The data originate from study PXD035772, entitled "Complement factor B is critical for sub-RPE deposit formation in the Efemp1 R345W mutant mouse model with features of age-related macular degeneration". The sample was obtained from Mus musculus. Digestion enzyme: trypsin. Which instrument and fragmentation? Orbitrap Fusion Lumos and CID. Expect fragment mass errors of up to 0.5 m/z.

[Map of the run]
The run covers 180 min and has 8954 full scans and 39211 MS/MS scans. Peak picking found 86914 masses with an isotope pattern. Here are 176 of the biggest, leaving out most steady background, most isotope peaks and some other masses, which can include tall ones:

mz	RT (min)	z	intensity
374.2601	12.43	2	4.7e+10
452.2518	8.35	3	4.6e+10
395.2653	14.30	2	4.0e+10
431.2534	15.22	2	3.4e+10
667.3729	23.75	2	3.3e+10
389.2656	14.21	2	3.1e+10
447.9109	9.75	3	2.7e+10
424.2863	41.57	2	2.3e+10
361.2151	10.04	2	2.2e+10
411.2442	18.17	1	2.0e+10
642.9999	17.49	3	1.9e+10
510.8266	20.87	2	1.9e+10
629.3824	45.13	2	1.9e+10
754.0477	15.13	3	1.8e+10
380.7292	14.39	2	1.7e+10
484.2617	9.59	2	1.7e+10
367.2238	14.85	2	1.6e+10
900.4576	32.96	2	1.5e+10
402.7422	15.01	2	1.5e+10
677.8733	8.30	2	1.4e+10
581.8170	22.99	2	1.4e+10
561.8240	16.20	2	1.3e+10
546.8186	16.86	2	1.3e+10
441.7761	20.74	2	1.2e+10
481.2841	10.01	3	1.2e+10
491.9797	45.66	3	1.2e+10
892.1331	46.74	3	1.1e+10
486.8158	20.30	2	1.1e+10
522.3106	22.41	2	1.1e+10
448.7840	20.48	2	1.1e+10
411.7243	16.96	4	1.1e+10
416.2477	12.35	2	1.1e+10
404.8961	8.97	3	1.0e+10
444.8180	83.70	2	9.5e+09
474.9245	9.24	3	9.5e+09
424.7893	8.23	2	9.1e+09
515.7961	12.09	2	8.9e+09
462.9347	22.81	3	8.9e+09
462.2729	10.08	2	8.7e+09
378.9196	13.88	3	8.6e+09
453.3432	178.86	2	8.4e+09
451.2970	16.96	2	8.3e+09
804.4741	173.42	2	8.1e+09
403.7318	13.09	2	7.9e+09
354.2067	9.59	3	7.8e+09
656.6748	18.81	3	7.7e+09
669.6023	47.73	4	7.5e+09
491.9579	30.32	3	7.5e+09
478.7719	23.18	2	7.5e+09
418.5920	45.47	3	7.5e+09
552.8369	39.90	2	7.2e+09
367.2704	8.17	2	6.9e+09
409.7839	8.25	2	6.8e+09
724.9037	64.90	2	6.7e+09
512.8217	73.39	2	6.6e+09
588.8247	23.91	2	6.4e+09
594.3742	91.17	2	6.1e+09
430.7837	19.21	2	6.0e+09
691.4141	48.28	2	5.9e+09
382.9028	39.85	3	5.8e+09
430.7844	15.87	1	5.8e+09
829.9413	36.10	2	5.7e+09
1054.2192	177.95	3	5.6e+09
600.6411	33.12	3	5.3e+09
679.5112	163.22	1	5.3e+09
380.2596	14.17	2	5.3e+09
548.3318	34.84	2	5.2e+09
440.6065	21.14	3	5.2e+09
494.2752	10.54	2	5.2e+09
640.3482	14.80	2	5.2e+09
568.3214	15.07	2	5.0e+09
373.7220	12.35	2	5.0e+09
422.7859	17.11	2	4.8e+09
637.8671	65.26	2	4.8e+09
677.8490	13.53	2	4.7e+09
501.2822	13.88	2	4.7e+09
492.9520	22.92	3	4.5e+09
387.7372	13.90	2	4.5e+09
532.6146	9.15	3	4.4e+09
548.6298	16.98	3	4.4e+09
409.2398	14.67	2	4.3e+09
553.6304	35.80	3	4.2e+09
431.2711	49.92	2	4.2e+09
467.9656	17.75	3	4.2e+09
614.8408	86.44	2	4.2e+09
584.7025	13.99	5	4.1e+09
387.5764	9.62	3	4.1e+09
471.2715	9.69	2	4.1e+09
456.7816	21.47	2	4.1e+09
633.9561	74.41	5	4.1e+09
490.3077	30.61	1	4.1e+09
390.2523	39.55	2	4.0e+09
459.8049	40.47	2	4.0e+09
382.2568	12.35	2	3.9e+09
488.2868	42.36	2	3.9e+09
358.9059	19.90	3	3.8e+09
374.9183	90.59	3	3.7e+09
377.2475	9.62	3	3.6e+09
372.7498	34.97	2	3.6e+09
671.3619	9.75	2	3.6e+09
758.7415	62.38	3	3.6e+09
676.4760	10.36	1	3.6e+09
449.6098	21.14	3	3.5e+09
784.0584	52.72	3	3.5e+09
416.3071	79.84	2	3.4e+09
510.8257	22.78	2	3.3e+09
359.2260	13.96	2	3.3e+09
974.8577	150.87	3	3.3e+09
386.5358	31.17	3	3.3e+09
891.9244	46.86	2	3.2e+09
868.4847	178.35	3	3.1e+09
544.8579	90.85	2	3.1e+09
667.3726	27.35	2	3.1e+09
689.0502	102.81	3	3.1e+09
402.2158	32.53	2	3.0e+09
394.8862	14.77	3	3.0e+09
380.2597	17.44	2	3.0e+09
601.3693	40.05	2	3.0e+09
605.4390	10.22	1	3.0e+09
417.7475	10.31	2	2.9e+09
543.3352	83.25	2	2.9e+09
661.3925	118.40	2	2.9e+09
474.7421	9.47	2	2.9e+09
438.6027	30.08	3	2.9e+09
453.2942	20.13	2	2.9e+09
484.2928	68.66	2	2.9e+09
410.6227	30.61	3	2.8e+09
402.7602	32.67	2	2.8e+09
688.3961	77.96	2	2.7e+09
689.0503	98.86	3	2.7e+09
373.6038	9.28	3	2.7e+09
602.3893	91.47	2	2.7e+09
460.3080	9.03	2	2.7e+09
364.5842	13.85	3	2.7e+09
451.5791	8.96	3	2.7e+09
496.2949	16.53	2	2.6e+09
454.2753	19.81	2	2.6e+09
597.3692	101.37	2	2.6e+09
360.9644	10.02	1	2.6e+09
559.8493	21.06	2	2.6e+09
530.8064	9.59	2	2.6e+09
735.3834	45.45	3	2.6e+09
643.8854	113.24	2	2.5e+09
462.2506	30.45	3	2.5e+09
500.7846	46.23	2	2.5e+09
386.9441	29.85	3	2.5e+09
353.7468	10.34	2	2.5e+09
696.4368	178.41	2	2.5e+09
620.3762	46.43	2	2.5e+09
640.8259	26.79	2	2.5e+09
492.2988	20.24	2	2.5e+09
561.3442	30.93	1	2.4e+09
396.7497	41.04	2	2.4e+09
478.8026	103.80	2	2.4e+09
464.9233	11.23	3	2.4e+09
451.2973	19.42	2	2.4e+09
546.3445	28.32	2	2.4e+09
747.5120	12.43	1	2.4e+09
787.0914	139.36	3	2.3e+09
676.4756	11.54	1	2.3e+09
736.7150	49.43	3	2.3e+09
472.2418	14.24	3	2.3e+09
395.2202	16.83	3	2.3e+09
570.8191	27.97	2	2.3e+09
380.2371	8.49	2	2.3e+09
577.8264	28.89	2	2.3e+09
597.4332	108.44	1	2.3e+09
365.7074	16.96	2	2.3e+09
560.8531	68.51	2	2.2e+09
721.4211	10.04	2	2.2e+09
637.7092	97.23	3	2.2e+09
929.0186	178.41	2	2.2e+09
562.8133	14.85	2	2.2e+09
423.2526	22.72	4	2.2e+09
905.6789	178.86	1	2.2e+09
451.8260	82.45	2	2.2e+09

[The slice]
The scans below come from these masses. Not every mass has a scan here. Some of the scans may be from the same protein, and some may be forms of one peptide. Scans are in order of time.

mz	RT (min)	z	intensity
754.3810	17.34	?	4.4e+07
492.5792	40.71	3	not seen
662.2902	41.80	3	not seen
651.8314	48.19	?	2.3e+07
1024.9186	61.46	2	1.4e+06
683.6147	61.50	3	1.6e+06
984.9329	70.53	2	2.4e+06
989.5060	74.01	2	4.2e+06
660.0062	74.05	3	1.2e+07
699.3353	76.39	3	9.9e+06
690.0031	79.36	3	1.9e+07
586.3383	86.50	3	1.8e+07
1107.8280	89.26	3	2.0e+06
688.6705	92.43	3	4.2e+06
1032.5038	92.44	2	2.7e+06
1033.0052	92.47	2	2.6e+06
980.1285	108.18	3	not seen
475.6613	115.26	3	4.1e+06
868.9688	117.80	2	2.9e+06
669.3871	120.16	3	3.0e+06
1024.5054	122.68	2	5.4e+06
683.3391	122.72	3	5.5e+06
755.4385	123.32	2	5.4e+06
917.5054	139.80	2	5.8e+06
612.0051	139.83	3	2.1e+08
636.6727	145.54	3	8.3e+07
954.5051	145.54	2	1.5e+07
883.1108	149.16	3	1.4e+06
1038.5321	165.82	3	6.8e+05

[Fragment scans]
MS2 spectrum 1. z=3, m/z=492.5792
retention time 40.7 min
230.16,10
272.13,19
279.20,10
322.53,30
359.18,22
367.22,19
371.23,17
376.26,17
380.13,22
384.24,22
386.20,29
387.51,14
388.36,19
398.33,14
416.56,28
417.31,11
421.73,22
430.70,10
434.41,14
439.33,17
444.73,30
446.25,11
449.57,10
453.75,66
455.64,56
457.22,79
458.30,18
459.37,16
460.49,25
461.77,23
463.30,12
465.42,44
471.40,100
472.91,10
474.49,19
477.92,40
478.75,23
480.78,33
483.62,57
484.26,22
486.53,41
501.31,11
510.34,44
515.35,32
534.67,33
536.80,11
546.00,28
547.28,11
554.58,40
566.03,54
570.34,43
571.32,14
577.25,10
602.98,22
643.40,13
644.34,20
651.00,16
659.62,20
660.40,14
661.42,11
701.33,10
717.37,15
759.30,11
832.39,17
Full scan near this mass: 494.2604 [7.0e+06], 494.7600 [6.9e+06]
Interpretation: (tmt)-HW(kyn)SDM(ox)LANPR (85%)
Protein: Synaptotagmin-1 (Syt1, P46096) (or a close relative)
Annotated peaks:
y2+ 272.13
b2++ 279.20
y6++ 359.18
b1+ 367.22
b4++ 380.13
y3+ 386.20
b5++ 453.75
y4+ 457.22
y4+ 13C 458.30
y8++ 460.49
precursor-H2O+++ 486.53
b6++ 510.34
b7++ 546.00
y5+ 570.34
y5+ 13C 571.32
b8++ 602.98
b3+ 644.34
y6+ 717.37
b4+ 759.30
y7+ 832.39

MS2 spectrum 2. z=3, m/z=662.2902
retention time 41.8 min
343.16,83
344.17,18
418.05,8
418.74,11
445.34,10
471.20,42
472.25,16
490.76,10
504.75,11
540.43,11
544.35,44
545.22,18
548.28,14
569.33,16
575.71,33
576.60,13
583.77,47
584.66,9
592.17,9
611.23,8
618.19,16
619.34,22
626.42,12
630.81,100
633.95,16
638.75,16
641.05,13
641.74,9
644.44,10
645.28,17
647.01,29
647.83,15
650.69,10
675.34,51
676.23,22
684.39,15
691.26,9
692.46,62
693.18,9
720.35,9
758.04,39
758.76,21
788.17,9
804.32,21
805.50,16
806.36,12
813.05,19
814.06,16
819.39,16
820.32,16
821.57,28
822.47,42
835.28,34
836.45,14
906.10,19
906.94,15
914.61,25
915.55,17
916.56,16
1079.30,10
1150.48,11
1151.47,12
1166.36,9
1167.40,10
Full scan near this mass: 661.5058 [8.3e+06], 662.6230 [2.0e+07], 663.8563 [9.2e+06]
Interpretation: (tmt)-NTVMEC(cam)DAC(cam)GM(ox)QPAR (95%)
Protein: Cartilage oligomeric matrix protein (Comp, Q9R0G6)
Annotated peaks:
y3+ 343.16
y7++ 418.05
y4+ 471.20
y4+ 13C 472.25
b7++ 540.43
b3+ 544.35
b3+ 13C 545.22
b8++ 575.71
y5+ 618.19
b4+ or y6+ 675.34
b10++ 684.39
b11++ 758.04
b5+ 804.32
y7+ 835.28
y7+ 13C 836.45
b14++ 906.10
b8+ 1150.48

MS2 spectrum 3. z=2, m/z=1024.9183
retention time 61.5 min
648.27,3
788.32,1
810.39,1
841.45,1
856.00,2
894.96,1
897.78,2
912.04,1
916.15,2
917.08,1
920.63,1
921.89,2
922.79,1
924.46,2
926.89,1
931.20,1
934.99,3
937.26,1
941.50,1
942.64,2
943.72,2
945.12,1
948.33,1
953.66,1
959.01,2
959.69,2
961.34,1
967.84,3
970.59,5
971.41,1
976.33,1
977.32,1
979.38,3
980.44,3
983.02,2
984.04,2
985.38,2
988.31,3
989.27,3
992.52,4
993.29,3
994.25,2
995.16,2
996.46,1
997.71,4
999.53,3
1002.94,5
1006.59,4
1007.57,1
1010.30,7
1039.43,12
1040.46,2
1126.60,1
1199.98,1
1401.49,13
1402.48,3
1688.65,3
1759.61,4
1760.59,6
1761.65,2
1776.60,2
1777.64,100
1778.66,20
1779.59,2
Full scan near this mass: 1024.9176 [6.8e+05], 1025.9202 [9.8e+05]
Interpretation: (tmt)-MTSC(cam)TNDSC(cam)DFNDPR (99%)
Protein: Phospholipid-transporting ATPase IB (Atp8a2, P98200)
Annotated peaks:
y5+ 648.27
b6+ 924.46
y8+ 1010.30
b7+ 1039.43
b7+ 13C 1040.46
b10+ 1401.49
b10+ 13C 1402.48
y14+ 1688.65
b13-H2O+ 1759.61
b13-NH3+ 1760.59
b13-NH3+ 13C 1761.65
b13+ 1777.64
b13+ 13C 1778.66

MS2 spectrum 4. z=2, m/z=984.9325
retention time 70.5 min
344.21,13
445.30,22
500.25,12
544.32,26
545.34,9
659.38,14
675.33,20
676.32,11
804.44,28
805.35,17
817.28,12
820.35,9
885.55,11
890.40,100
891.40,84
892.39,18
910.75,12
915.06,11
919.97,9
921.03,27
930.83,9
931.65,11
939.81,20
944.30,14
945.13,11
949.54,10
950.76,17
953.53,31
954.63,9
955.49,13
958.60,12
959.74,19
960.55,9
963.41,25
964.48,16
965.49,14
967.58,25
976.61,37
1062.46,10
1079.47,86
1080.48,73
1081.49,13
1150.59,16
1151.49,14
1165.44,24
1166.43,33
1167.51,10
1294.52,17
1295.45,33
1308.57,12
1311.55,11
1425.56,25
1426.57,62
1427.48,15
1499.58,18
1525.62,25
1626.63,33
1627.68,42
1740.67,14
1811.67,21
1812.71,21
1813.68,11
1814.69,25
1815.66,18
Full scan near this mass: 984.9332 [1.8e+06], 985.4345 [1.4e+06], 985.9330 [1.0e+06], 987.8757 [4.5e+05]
Relative to scan 2, this peptide measures about 16.00 Da lighter. Recurring here: scan 2's b3+, b5+ and b8+.
Interpretation: (tmt)-NTVMEC(cam)DAC(cam)GMQPAR (99%)
Protein: Cartilage oligomeric matrix protein (Comp, Q9R0G6)
Annotated peaks:
b1+ 344.21
b2+ 445.30
b3+ 544.32
b3+ 13C 545.34
y6+ 659.38
b4+ 675.33
b4+ 13C 676.32
b5+ 804.44
b5+ 13C 805.35
y8+ 890.40
b6+ 964.48
b7-NH3+ 1062.46
b7+ 1079.47
b7+ 13C 1080.48
b8+ 1150.59
b8+ 13C 1151.49
y10+ 1165.44
y11+ 1294.52
y12+ 1425.56
b12+ 1626.63

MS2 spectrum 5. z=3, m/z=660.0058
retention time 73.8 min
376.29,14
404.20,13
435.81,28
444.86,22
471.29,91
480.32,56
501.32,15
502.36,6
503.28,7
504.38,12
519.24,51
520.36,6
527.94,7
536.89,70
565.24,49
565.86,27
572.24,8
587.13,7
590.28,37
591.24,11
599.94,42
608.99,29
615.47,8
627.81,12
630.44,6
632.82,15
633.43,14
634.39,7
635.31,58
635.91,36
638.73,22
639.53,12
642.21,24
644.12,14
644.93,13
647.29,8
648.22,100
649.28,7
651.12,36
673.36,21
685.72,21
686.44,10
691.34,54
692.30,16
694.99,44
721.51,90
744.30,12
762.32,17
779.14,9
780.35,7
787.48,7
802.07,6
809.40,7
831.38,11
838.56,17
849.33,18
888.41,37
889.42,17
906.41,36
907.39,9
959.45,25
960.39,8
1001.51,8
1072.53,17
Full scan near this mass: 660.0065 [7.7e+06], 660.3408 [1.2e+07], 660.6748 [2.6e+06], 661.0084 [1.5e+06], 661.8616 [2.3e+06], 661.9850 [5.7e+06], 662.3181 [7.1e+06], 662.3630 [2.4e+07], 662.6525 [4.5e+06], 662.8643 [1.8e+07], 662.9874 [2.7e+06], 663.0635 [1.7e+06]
Interpretation: (tmt)-TQQAETALGSATADTQR (99%)
Protein: Laminin subunit gamma-2 (Lamc2, Q61092)
Annotated peaks:
y3+ 404.20
y9-H2O++ or b6++ 444.86
y10-H2O++ or y4-H2O+ 501.32
y4+ 519.24
y4+ 13C 520.36
b8-H2O++ 527.94
b8++ 536.89
b9++ 565.24
y5-H2O+ 572.24
y5+ 590.28
y5+ 13C 591.24
b10-H2O++ 599.94
b10++ 608.99
a4+ 630.44
b11-H2O++ 635.31
y6-H2O+ 673.36
y6+ 691.34
y6+ 13C 692.30
b12++ 694.99
b13-H2O++ 721.51
y7+ 762.32
b5+ 787.48
y8-H2O+ 831.38
b15++ 838.56
y8+ 849.33
b6+ 888.41
b6+ 13C 889.42
y9+ 906.41
y9+ 13C 907.39
b7+ 959.45
b7+ 13C 960.39
y10-H2O+ 1001.51
b8+ 1072.53

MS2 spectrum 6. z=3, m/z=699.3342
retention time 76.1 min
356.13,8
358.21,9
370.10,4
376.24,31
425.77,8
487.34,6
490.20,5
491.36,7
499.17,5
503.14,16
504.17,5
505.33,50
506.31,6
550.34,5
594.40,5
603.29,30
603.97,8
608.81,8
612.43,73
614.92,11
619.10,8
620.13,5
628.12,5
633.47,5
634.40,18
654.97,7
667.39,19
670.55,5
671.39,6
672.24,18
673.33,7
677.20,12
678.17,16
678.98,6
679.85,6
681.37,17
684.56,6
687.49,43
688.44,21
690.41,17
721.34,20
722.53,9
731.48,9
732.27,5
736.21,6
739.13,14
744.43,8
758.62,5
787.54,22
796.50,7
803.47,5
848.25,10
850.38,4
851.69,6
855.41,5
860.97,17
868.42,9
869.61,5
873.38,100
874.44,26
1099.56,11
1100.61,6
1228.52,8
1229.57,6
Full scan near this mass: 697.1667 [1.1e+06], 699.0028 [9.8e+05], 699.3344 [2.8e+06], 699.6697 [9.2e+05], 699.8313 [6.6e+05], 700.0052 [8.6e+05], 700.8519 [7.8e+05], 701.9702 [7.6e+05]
Interpretation: (tmt)-QPW(diox)AEPEEM(ox)SEEK(tmt) (90%)
Protein: Vesicular glutamate transporter 1 (Slc17a7, Q3TXX4)
Annotated peaks:
b1+ 358.21
y1+ 376.24
y2-H2O+ 487.34
y6++ 499.17
y2+ 505.33
y2+ 13C 506.31
b7++ 550.34
y8-H2O++ 603.29
y8++ 612.43
b8++ 614.92
y3+ 634.40
y9++ 677.20
y4+ 721.34
y4+ 13C 722.53
b4+ 744.43
b11-H2O++ 787.54
b11++ 796.50
y5-H2O+ 850.38
b5-H2O+ 855.41
b12++ or y12-H2O++ 860.97
y5+ 868.42
y5+ 13C 869.61
b5+ 873.38
b5+ 13C 874.44
b7+ 1099.56
b7+ 13C 1100.61
b8+ 1228.52
b8+ 13C 1229.57

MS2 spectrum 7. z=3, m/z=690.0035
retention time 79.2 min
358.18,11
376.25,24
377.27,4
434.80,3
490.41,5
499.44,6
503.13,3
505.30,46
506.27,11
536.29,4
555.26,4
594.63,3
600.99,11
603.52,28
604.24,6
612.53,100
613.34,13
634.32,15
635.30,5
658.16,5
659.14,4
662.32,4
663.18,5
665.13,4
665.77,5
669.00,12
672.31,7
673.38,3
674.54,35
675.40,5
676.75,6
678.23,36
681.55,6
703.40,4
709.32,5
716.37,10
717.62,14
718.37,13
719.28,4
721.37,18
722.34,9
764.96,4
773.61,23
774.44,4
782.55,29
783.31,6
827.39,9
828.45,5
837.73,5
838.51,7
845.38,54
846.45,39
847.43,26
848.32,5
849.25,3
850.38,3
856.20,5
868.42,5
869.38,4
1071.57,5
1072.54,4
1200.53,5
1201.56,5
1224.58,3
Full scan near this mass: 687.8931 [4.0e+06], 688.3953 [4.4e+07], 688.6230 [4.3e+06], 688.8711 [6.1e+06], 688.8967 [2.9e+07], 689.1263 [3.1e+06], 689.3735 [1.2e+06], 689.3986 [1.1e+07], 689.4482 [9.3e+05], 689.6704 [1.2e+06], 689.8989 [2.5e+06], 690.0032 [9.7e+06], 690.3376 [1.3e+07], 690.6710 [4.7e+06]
Compared with scan 6, this peptide measures about 27.99 Da lighter. Shared peaks include that scan's y1+, y2+, y3+, y4+, y5+, y6++, y8++ and y9++. Moved by the same mass, divided by the ion's charge: that scan's b4+ to 716.37, b5+ to 845.38, b7+ to 1071.57, b7++ to 536.29, b8+ to 1200.53.
Interpretation: (tmt)-QPW(kyn)AEPEEM(ox)SEEK(tmt) (85%)
Protein: Vesicular glutamate transporter 1 (Slc17a7, Q3TXX4)
Annotated peaks:
b1+ 358.18
y1+ 376.25
y1+ 13C 377.27
y5++ 434.80
y6++ 499.44
y2+ 505.30
y2+ 13C 506.27
b7++ 536.29
b8++ 600.99
y8++ 612.53
y3+ 634.32
y3+ 13C 635.30
b9++ 674.54
y9++ 676.75
b4+ 716.37
b10++ 717.62
y4+ 721.37
y4+ 13C 722.34
b11-H2O++ 773.61
b11++ 782.55
b5-H2O+ 827.39
b5+ 845.38
y5+ 868.42
b7+ 1071.57
b8+ 1200.53
b8+ 13C 1201.56

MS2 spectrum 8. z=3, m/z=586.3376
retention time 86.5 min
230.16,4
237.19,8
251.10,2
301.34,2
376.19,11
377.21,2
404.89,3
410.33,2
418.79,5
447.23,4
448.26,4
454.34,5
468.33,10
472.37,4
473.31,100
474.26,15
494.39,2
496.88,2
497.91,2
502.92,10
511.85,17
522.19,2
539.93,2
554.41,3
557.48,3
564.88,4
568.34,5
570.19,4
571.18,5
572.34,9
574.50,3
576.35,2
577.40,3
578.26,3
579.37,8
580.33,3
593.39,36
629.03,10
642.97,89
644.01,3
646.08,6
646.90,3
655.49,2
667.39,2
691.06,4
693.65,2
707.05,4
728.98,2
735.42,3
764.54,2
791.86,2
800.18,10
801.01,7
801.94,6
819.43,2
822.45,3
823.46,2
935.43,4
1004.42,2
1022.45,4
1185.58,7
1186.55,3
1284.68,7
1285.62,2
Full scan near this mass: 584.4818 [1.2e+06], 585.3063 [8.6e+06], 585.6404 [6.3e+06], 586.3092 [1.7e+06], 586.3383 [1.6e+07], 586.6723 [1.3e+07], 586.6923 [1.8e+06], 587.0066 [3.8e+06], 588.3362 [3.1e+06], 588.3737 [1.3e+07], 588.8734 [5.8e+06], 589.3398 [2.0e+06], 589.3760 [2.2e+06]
Interpretation: (tmt)-DRTYAVSYVPK(tmt) (99%)
Protein: Filamin-C (Flnc, Q8VHX6)
Annotated peaks:
y2++ 237.19
y1+ 376.19
y1+ 13C 377.21
b5++ 418.79
b6++ 468.33
y2+ 473.31
y2+ 13C 474.26
y7++ 496.88
b7-H2O++ 502.92
b7++ 511.85
y3-H2O+ 554.41
y3+ 572.34
b8++ 593.39
y9++ 629.03
b9++ 642.97
y10++ 707.05
y4+ 735.42
y5+ 822.45
y5+ 13C 823.46
b6+ 935.43
b7+ 1022.45
b8+ 1185.58
b8+ 13C 1186.55
b9+ 1284.68
b9+ 13C 1285.62

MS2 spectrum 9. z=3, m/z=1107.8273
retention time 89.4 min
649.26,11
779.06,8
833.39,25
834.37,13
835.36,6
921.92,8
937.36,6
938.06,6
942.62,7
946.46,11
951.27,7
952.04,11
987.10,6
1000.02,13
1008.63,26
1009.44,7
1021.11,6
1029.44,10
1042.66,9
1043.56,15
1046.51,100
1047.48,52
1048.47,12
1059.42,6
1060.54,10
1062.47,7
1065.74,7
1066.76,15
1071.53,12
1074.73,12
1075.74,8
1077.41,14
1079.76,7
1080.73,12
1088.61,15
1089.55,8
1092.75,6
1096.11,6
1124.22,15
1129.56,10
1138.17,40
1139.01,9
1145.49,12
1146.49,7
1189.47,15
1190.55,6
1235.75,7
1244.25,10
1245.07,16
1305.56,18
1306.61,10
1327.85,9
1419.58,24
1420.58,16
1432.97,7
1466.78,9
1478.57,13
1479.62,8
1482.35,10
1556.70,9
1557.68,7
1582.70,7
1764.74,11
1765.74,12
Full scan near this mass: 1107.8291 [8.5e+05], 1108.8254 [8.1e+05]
Interpretation: (tmt)-QVC(cam)TDINEC(cam)ETGQHNC(cam)VPNSVC(cam)VNTR at M+1 (65%) or (tmt)-QVC(cam)TDINEC(cam)ETGQHNC(cam)VPN(deam)SVC(cam)VNTR (15%)
Protein: Cartilage oligomeric matrix protein (Comp, Q9R0G6), if the peptide is right
Annotated peaks for the first candidate:
y5+ 649.26
y13++ 779.06
b5+ 833.39
b5+ 13C 834.37
y16++ 921.92
b6+ 946.46
b14++ 951.27
b15++ 1008.63
y9-NH3+ 1029.44
y9+ 1046.51
y9+ 13C 1047.48
b7+ 1060.54
y18++ 1066.76
b16++ 1088.61
b17++ 1138.17
y10+ 1145.49
y10+ 13C 1146.49
b8+ 1189.47
b8+ 13C 1190.55
y11+ 1305.56
y11+ 13C 1306.61
y12+ 1419.58
y12+ 13C 1420.58
b10+ 1478.57
b10+ 13C 1479.62
y25++ 1482.35
y13+ 1556.70
y13+ 13C 1557.68
b13+ 1764.74
b13+ 13C 1765.74

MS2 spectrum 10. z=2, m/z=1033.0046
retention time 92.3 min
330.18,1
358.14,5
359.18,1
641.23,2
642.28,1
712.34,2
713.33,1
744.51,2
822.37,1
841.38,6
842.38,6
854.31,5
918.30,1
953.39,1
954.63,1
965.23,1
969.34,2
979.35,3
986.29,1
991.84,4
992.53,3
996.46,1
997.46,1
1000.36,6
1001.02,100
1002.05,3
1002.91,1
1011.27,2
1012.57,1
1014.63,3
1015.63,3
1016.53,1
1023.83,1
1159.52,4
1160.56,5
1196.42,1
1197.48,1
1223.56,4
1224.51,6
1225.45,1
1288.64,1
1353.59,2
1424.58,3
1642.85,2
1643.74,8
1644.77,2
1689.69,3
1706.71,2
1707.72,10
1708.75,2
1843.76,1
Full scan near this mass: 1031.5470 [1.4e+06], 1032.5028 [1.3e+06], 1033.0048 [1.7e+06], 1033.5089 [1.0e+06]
Interpretation: (tmt)-QPWAEPEEM(ox)SEEK(tmt) at M+1 (80%)
Protein: Vesicular glutamate transporter 1 (Slc17a7, Q3TXX4), if the peptide is right
Annotated peaks:
a1+ 330.18
b1+ 358.14
b4+ 712.34
b5+ 841.38
y12++ 854.31
y6-H2O+ 979.35
y8+ 1223.56
y12-NH3+ 1689.69
y12+ 1706.71

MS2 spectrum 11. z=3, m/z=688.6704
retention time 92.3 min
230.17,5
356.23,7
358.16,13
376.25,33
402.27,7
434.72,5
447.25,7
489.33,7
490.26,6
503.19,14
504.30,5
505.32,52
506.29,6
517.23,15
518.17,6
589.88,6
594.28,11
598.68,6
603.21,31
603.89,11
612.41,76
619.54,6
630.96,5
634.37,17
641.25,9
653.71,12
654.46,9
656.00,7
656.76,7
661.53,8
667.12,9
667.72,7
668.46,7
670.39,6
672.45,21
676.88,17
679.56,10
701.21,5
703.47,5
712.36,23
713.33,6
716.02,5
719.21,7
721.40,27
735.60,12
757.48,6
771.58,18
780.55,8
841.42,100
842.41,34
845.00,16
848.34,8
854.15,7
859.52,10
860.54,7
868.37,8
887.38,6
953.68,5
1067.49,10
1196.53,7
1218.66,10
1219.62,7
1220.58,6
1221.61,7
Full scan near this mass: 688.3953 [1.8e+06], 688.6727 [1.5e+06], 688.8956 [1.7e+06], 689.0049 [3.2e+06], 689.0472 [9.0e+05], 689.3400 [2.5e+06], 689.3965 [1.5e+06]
Relative to scan 7, this peptide measures about 4.00 Da lighter. The peaks in common include scan 7's y1+, y2+, y3+, y4+, y5+, y5++, y8++ and y9++. Shifted by that mass, divided by the ion's charge: scan 7's b5+ to 841.42, b7+ to 1067.49, b8+ to 1196.53, b8++ to 598.68, b9++ to 672.45.
Interpretation: (tmt)-QPWAEPEEM(ox)SEEK(tmt) (99%)
Protein: Vesicular glutamate transporter 1 (Slc17a7, Q3TXX4)
Annotated peaks:
b1+ 358.16
y1+ 376.25
y5++ 434.72
y2+ 505.32
y2+ 13C 506.29
b8-H2O++ 589.88
b8++ 598.68
y8-H2O++ 603.21
y8++ 612.41
y3+ 634.37
b3+ 641.25
b9++ 672.45
y9++ 676.88
b4+ or y10++ 712.36
b10++ 716.02
y4+ 721.40
b11-H2O++ 771.58
b11++ 780.55
b5+ 841.42
b5+ 13C 842.41
b12++ or y12-H2O++ 845.00
y5+ 868.37
b7+ 1067.49
b8+ 1196.53

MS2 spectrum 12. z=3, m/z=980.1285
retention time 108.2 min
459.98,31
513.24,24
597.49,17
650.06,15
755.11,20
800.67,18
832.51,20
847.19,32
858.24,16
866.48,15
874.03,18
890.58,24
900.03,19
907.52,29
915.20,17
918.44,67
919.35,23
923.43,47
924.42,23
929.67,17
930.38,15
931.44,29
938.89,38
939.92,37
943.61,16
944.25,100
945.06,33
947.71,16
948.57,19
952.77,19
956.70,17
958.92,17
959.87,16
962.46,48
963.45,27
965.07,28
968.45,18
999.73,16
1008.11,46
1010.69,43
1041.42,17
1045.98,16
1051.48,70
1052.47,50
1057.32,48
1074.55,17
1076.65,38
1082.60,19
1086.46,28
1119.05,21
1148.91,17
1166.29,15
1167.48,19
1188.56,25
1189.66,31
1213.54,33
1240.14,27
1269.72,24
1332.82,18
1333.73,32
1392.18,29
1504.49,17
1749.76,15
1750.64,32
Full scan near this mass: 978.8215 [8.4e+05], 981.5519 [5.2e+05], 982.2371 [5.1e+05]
Interpretation: (tmt)-DDIGC(cam)GAPAC(cam)SAC(cam)GGAHAGPALELQPR at M+1 (99%)
Protein: Exosome complex exonuclease RRP44 (Dis3, Q9CSH3)
Annotated peaks:
y4+ 513.24
y6+ 755.11
b6+ 847.19
b16-H2O++ 866.48
b7+ 918.44
b7+ 13C 919.35
y8+ 923.43
y8+ 13C 924.42
b17++ 944.25
b19++ 1008.11
y20++ 1010.69
y21++ 1045.98
y10+ 1051.48
y10+ 13C 1052.47
y22++ 1074.55
b9+ 1086.46
b22++ 1148.91
y11+ 1188.56
b24++ 1269.72
b25++ 1333.73
b16+ 1749.76

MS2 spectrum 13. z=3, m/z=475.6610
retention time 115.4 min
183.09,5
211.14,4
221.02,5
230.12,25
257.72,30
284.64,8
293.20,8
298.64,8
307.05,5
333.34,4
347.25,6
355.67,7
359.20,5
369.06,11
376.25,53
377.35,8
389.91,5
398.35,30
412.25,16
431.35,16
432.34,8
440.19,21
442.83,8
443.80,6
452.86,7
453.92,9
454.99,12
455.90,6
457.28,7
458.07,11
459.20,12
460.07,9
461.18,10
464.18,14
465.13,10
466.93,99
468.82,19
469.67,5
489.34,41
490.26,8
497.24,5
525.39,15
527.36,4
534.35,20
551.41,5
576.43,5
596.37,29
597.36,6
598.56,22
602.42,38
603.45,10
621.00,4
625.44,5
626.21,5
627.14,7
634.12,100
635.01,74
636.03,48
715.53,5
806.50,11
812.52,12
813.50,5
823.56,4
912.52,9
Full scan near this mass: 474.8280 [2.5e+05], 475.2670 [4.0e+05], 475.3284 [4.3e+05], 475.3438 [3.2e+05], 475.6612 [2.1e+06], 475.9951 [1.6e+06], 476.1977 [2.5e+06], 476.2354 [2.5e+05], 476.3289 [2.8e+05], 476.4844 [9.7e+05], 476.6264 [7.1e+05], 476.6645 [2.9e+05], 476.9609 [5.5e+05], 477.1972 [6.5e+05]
Interpretation: (tmt)-QRVPILLK(tmt) (99%)
Protein: Eukaryotic translation initiation factor 4 gamma 3 (Eif4g3, Q80XI3)
Annotated peaks:
b2++ 257.72
b4++ 355.67
y1-NH3+ 359.20
y1+ 376.25
y1+ 13C 377.35
b5++ 412.25
b6++ 468.82
y2+ 489.34
y2+ 13C 490.26
b2-NH3+ 497.24
b7++ 525.39
y7++ 534.35
b3-NH3+ 596.37
b3-NH3+ 13C 597.36
y3+ 602.42
y3+ 13C 603.45
y4+ 715.53
y5+ 812.52
y5+ 13C 813.50
b5+ 823.56

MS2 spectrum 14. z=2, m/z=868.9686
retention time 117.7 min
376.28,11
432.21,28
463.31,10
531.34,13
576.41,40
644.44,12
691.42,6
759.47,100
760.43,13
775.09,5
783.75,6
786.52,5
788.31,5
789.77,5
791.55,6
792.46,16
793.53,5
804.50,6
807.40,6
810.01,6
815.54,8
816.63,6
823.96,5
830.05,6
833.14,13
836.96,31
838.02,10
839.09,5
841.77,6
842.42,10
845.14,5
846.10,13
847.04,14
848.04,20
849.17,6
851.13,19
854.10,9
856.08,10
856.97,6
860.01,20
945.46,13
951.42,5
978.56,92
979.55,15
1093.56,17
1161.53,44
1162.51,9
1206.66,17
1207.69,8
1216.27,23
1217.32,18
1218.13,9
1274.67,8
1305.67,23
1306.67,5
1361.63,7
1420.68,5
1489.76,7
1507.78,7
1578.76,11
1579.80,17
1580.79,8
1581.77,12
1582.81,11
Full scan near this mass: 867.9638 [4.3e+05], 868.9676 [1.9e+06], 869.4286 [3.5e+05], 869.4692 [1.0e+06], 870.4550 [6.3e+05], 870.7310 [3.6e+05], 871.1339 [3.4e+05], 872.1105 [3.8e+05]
Interpretation: (tmt)-SDVLDGETDLSK(tmt) (99%)
Protein: Zinc finger FYVE domain-containing protein 16 (Zfyve16, Q80U44)
Annotated peaks:
y1+ 376.28
b2+ 432.21
y2+ 463.31
b3+ 531.34
y3+ 576.41
b4+ 644.44
y4+ 691.42
b5+ 759.47
b5+ 13C 760.43
y5+ 792.46
y5+ 13C 793.53
precursor-H2O++ 860.01
b7+ 945.46
y7+ 978.56
y7+ 13C 979.55
y8+ 1093.56
b9+ 1161.53
b9+ 13C 1162.51
y9+ 1206.66
y9+ 13C 1207.69
b10+ 1274.67
y10+ 1305.67
y10+ 13C 1306.67
b11+ 1361.63
y11+ 1420.68

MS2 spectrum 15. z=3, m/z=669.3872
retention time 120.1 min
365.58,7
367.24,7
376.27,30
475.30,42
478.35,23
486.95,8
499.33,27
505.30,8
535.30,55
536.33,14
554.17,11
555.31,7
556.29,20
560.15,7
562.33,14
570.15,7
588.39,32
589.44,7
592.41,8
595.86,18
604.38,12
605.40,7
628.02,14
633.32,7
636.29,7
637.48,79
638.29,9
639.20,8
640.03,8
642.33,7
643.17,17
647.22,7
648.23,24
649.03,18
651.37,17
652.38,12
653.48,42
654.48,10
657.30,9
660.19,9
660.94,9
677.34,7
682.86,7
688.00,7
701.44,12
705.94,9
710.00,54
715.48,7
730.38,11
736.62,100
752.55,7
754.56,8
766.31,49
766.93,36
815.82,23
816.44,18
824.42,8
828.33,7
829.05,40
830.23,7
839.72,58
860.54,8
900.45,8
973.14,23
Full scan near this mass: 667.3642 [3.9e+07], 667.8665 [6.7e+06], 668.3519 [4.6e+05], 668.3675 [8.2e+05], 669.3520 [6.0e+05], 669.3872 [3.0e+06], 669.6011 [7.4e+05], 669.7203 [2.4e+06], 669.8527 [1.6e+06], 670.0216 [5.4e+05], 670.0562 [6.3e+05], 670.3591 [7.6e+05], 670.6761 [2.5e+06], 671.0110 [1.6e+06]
Interpretation: (tmt)-HPAPPPSNYDILVK(tmt) (99%)
Protein: Exosome complex exonuclease RRP44 (Dis3, Q9CSH3)
Annotated peaks:
b1+ 367.24
y1+ 376.27
y2+ 475.30
b8-H2O++ 505.30
b3+ 535.30
b3+ 13C 536.33
y3+ 588.39
y3+ 13C 589.44
b9++ 595.86
a4+ 604.38
b10++ 653.48
y10++ 688.00
y4+ 701.44
b11++ 710.00
y11++ 736.62
b12++ 766.31
b13++ 815.82

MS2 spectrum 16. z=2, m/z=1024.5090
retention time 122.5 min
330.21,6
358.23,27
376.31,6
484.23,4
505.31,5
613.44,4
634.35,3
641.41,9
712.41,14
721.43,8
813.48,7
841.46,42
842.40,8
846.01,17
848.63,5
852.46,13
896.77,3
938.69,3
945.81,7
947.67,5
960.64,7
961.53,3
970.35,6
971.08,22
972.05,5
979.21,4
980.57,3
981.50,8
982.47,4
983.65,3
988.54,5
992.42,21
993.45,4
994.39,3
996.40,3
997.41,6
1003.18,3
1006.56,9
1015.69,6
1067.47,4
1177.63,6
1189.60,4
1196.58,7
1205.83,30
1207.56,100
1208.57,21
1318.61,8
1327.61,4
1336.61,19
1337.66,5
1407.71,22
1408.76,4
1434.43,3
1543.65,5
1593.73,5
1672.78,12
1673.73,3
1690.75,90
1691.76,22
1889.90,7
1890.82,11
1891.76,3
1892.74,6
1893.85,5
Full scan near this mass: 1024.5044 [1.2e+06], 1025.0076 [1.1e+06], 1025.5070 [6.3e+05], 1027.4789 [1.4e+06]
Relative to scan 11, the neutral mass is about 15.99 Da lighter. The peaks in common include that scan's b3+, b5+, b7+, b8+, y1+, y2+, y3+ and y4+. Moved by the same mass: scan 11's y5+ to 852.46.
Interpretation: (tmt)-QPWAEPEEMSEEK(tmt) (99%)
Protein: Vesicular glutamate transporter 1 (Slc17a7, Q3TXX4)
Annotated peaks:
a1+ 330.21
b1+ 358.23
y1+ 376.31
y2+ 505.31
a3+ 613.44
y3+ 634.35
b3+ 641.41
b4+ 712.41
y4+ 721.43
a5+ 813.48
b5+ 841.46
b5+ 13C 842.40
y12++ 846.01
y5+ 852.46
y6+ 981.50
y6+ 13C 982.47
precursor-H2O++ 1015.69
b7+ 1067.47
y8-H2O+ 1189.60
b8+ 1196.58
y8+ 1207.56
y8+ 13C 1208.57
y9-H2O+ 1318.61
b9+ 1327.61
y9+ 1336.61
y9+ 13C 1337.66
y10+ 1407.71
y10+ 13C 1408.76
b11+ 1543.65
y11+ 1593.73
b12+ 1672.78
y12+ 1690.75
y12+ 13C 1691.76

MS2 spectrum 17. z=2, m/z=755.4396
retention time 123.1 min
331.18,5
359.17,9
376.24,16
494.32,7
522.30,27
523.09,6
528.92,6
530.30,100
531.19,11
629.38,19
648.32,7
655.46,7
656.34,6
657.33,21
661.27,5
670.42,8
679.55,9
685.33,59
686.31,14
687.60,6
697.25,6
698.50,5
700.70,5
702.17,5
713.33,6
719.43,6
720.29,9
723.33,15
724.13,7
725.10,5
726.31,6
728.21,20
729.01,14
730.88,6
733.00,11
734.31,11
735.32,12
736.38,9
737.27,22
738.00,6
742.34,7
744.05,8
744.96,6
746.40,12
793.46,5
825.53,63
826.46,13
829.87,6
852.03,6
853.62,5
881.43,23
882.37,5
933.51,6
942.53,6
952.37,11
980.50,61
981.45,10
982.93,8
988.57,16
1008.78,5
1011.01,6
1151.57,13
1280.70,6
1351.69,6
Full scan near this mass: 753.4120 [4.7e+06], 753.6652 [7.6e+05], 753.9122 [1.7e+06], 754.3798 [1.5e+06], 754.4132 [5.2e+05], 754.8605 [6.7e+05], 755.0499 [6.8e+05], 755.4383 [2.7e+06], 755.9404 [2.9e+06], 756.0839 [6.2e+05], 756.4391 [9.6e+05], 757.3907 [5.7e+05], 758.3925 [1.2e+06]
Interpretation: (tmt)-EYYPVVPGK(tmt) (99%)
Protein: Filamin-C (Flnc, Q8VHX6)
Annotated peaks:
a1+ 331.18
b1+ 359.17
y1+ 376.24
a2+ 494.32
b2+ 522.30
y3+ 530.30
y3+ 13C 531.19
y4+ 629.38
a3+ 657.33
b3+ 685.33
b3+ 13C 686.31
precursor-H2O++ 746.40
y6+ 825.53
y6+ 13C 826.46
b5+ 881.43
b5+ 13C 882.37
b6+ 980.50
b6+ 13C 981.45
y7+ 988.57
y8+ 1151.57

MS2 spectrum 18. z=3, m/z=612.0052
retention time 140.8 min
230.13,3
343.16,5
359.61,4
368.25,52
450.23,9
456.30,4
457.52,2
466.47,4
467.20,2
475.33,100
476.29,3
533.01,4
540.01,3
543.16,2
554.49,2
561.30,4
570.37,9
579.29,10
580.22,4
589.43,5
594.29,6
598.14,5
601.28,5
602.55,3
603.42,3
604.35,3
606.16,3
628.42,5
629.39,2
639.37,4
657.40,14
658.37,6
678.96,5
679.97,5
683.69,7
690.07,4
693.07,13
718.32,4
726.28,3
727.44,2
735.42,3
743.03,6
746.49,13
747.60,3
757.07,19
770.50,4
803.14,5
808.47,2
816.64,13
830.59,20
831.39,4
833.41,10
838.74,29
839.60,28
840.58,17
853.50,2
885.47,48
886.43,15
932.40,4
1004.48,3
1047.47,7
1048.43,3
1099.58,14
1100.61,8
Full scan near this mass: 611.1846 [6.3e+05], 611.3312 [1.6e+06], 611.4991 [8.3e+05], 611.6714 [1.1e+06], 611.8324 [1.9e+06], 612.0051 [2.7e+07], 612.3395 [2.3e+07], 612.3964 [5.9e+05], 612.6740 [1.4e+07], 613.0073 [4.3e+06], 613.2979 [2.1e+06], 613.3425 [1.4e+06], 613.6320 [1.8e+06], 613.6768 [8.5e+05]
Interpretation: (tmt)-LLNSIDVDREQFR (99%)
Protein: Myosin, heavy polypeptide 13, skeletal muscle (Myh13, B1AR69)
Annotated peaks:
b1+ 343.16
y5++ 368.25
y3+ 450.23
b2+ 456.30
y7++ 475.33
y4-H2O+ 561.30
b3+ 570.37
y4+ 579.29
y4+ 13C 580.22
y9++ 589.43
b9++ 628.42
b4-H2O+ 639.37
b4+ 657.40
b4+ 13C 658.37
b10++ 693.07
y5-NH3+ 718.32
y5+ 735.42
y12++ 746.49
b11++ 757.07
b5+ 770.50
b12++ 830.59
y6-NH3+ 833.41
b6+ 885.47
b6+ 13C 886.43
y8-NH3+ 1047.47
y8-NH3+ 13C 1048.43
b8+ 1099.58
b8+ 13C 1100.61

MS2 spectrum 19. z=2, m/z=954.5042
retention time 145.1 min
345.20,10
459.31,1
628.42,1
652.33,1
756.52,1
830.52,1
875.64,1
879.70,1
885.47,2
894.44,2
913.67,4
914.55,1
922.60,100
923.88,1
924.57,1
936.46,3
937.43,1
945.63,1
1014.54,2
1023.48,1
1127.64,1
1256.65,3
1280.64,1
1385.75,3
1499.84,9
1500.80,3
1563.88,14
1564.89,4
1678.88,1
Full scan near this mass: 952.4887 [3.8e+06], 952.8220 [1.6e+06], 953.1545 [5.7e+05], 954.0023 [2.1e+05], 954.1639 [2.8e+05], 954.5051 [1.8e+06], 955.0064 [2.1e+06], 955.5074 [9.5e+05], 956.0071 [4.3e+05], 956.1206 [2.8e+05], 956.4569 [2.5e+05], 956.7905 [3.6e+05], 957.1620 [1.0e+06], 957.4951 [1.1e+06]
Interpretation: (tmt)-N(deam)GLLQEELEEM(ox)K(tmt) (99%)
Protein: Myosin, heavy polypeptide 13, skeletal muscle (Myh13, B1AR69)
Annotated peaks:
b1+ 345.20
b4+ 628.42
y3+ 652.33
b6+ 885.47
y5+ 894.44
b7+ 1014.54
b8+ 1127.64
b9+ 1256.65
b10+ 1385.75
y11+ 1563.88
y11+ 13C 1564.89

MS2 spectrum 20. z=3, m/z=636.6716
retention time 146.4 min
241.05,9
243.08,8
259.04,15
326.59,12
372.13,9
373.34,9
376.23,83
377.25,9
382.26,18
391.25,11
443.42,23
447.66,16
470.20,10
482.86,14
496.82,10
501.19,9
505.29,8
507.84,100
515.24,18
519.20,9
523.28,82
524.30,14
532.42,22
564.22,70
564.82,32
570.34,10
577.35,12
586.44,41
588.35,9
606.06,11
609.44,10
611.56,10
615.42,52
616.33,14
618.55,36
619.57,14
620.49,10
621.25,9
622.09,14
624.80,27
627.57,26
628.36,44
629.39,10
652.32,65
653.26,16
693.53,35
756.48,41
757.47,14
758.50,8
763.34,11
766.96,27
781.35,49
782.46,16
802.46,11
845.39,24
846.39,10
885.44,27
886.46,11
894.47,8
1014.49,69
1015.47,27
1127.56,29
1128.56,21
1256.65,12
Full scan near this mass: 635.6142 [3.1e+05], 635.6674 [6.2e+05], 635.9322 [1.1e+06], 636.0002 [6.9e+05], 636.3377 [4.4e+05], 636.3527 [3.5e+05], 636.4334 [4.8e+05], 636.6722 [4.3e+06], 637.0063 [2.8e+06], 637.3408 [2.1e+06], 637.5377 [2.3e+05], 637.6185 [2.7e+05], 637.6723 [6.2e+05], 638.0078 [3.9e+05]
Same neutral mass as scan 19, in a different charge state. The peaks in common include scan 19's b4+, b6+, b7+, b8+, b9+, y3+ and y5+.
Interpretation: (tmt)-N(deam)GLLQEELEEM(ox)K(tmt) (95%)
Protein: Myosin, heavy polypeptide 13, skeletal muscle (Myh13, B1AR69)
Annotated peaks:
y1+ 376.23
y1+ 13C 377.25
y4++ 391.25
b6++ 443.42
y2-H2O+ 505.29
b7++ 507.84
b3+ 515.24
y2+ 523.28
y2+ 13C 524.30
b8++ 564.22
b4+ 628.36
b4+ 13C 629.39
y3+ 652.32
y3+ 13C 653.26
b10++ 693.53
b5+ 756.48
b5+ 13C 757.47
y4-H2O+ 763.34
b11++ 766.96
y4+ 781.35
b6+ 885.44
b6+ 13C 886.46
y5+ 894.47
b7+ 1014.49
b7+ 13C 1015.47
b8+ 1127.56
b8+ 13C 1128.56
b9+ 1256.65

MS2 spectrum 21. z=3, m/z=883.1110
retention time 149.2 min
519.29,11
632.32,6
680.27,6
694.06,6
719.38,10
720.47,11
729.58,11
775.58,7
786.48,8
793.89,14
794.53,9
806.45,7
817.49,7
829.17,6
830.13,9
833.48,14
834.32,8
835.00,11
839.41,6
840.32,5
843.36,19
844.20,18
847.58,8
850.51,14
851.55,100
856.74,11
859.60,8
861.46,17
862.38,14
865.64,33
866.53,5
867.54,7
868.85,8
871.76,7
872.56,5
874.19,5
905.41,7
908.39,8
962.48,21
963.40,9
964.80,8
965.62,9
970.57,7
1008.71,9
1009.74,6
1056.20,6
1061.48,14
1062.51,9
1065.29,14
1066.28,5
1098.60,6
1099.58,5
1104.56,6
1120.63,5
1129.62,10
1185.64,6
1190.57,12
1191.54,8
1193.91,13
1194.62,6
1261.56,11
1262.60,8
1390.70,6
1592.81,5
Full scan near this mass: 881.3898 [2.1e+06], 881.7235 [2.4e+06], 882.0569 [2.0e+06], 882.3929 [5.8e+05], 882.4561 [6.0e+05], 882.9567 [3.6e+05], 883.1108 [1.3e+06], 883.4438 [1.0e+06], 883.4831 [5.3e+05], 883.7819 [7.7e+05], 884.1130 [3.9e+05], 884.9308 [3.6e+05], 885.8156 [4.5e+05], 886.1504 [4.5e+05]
Interpretation: K(tmt)LEADLAQC(cam)QAEVENSIQESR (95%) or (tmt)-KLEADLAQC(cam)QAEVENSIQESR (5%)
The site of the modification is ambiguous.
Protein: Myosin, heavy polypeptide 13, skeletal muscle (Myh13, B1AR69)
Annotated peaks for the first candidate:
y4+ 519.29
y5+ 632.32
b10++ 694.06
y6+ 719.38
b11-H2O++ 720.47
b11++ 729.58
y13++ 775.58
b5+ 786.48
b12++ 793.89
y7+ 833.48
y7+ 13C 834.32
y14++ 839.41
b13++ 843.36
y8+ 962.48
y8+ 13C 963.40
b15++ 964.80
b7+ 970.57
b16++ 1008.71
b17-H2O++ 1056.20
y9+ 1061.48
y9+ 13C 1062.51
b17++ 1065.29
b8+ 1098.60
y10+ 1190.57
y10+ 13C 1191.54
b19++ 1193.91
y11+ 1261.56
y11+ 13C 1262.60

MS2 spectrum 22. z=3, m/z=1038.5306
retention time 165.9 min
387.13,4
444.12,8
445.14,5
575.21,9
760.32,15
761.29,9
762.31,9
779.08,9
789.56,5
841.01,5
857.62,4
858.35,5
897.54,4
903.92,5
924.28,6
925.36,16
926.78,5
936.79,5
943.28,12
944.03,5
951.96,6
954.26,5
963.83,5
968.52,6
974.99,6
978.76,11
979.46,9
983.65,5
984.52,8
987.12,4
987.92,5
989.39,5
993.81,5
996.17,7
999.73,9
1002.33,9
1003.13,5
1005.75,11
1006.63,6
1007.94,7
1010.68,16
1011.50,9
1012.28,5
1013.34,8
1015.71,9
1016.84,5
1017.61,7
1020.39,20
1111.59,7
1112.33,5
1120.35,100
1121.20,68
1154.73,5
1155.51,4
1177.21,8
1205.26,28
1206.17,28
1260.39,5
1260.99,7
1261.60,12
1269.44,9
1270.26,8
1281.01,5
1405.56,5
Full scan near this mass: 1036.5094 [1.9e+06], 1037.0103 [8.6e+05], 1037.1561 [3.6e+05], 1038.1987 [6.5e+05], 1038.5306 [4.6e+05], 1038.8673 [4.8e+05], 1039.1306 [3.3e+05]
Interpretation: none found

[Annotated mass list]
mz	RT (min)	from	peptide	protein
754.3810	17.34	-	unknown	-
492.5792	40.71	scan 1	(tmt)-HW(kyn)SDM(ox)LANPR	Syt1 (or a close relative)
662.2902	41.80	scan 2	(tmt)-NTVMEC(cam)DAC(cam)GM(ox)QPAR	Comp
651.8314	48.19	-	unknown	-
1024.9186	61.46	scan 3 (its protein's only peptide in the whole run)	(tmt)-MTSC(cam)TNDSC(cam)DFNDPR	Atp8a2 (rests on one peptide)
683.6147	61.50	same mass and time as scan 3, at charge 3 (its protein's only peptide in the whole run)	(tmt)-MTSC(cam)TNDSC(cam)DFNDPR	Atp8a2 (rests on one peptide)
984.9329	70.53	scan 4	(tmt)-NTVMEC(cam)DAC(cam)GMQPAR	Comp
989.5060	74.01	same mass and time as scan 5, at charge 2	(tmt)-TQQAETALGSATADTQR	Lamc2
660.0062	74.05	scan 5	(tmt)-TQQAETALGSATADTQR	Lamc2
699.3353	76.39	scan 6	(tmt)-QPW(diox)AEPEEM(ox)SEEK(tmt)	Slc17a7
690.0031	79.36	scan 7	(tmt)-QPW(kyn)AEPEEM(ox)SEEK(tmt)	Slc17a7
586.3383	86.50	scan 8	(tmt)-DRTYAVSYVPK(tmt)	Flnc
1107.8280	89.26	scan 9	(tmt)-QVC(cam)TDINEC(cam)ETGQHNC(cam)VPNSVC(cam)VNTR at M+1 (uncertain)	Comp, if the peptide is right
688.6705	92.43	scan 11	(tmt)-QPWAEPEEM(ox)SEEK(tmt)	Slc17a7
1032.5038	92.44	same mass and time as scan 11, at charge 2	(tmt)-QPWAEPEEM(ox)SEEK(tmt)	Slc17a7
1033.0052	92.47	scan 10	(tmt)-QPWAEPEEM(ox)SEEK(tmt) at M+1 (uncertain)	Slc17a7, if the peptide is right
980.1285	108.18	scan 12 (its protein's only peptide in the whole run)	(tmt)-DDIGC(cam)GAPAC(cam)SAC(cam)GGAHAGPALELQPR at M+1	Dis3 (rests on one peptide)
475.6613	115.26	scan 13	(tmt)-QRVPILLK(tmt)	Eif4g3
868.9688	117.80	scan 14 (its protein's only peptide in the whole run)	(tmt)-SDVLDGETDLSK(tmt)	Zfyve16 (rests on one peptide)
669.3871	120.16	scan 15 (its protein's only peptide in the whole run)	(tmt)-HPAPPPSNYDILVK(tmt)	Dis3 (rests on one peptide)
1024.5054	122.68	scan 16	(tmt)-QPWAEPEEMSEEK(tmt)	Slc17a7
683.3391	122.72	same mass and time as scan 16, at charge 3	(tmt)-QPWAEPEEMSEEK(tmt)	Slc17a7
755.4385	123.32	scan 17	(tmt)-EYYPVVPGK(tmt)	Flnc
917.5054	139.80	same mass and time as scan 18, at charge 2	(tmt)-LLNSIDVDREQFR	Myh13
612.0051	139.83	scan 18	(tmt)-LLNSIDVDREQFR	Myh13
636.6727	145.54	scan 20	(tmt)-N(deam)GLLQEELEEM(ox)K(tmt)	Myh13
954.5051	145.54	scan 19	(tmt)-N(deam)GLLQEELEEM(ox)K(tmt)	Myh13
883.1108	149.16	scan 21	K(tmt)LEADLAQC(cam)QAEVENSIQESR (site uncertain)	Myh13
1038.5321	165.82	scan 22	unknown	-

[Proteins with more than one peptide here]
- Scans 8 and 17: 2 peptides of Filamin-C (Flnc, Q8VHX6). These scans cover residues 334-344 and 537-545 of its 2726 residues.
- Scans 12 and 15: 2 peptides of Exosome complex exonuclease RRP44 (Dis3, Q9CSH3). These scans cover residues 27-53 and 691-704 of its 958 residues.
- Scans 18, 19, 20 and 21: 3 peptides of Myosin, heavy polypeptide 13, skeletal muscle (Myh13, B1AR69). These scans cover residues 749-761, 1682-1693 and 1733-1753 of its 1938 residues.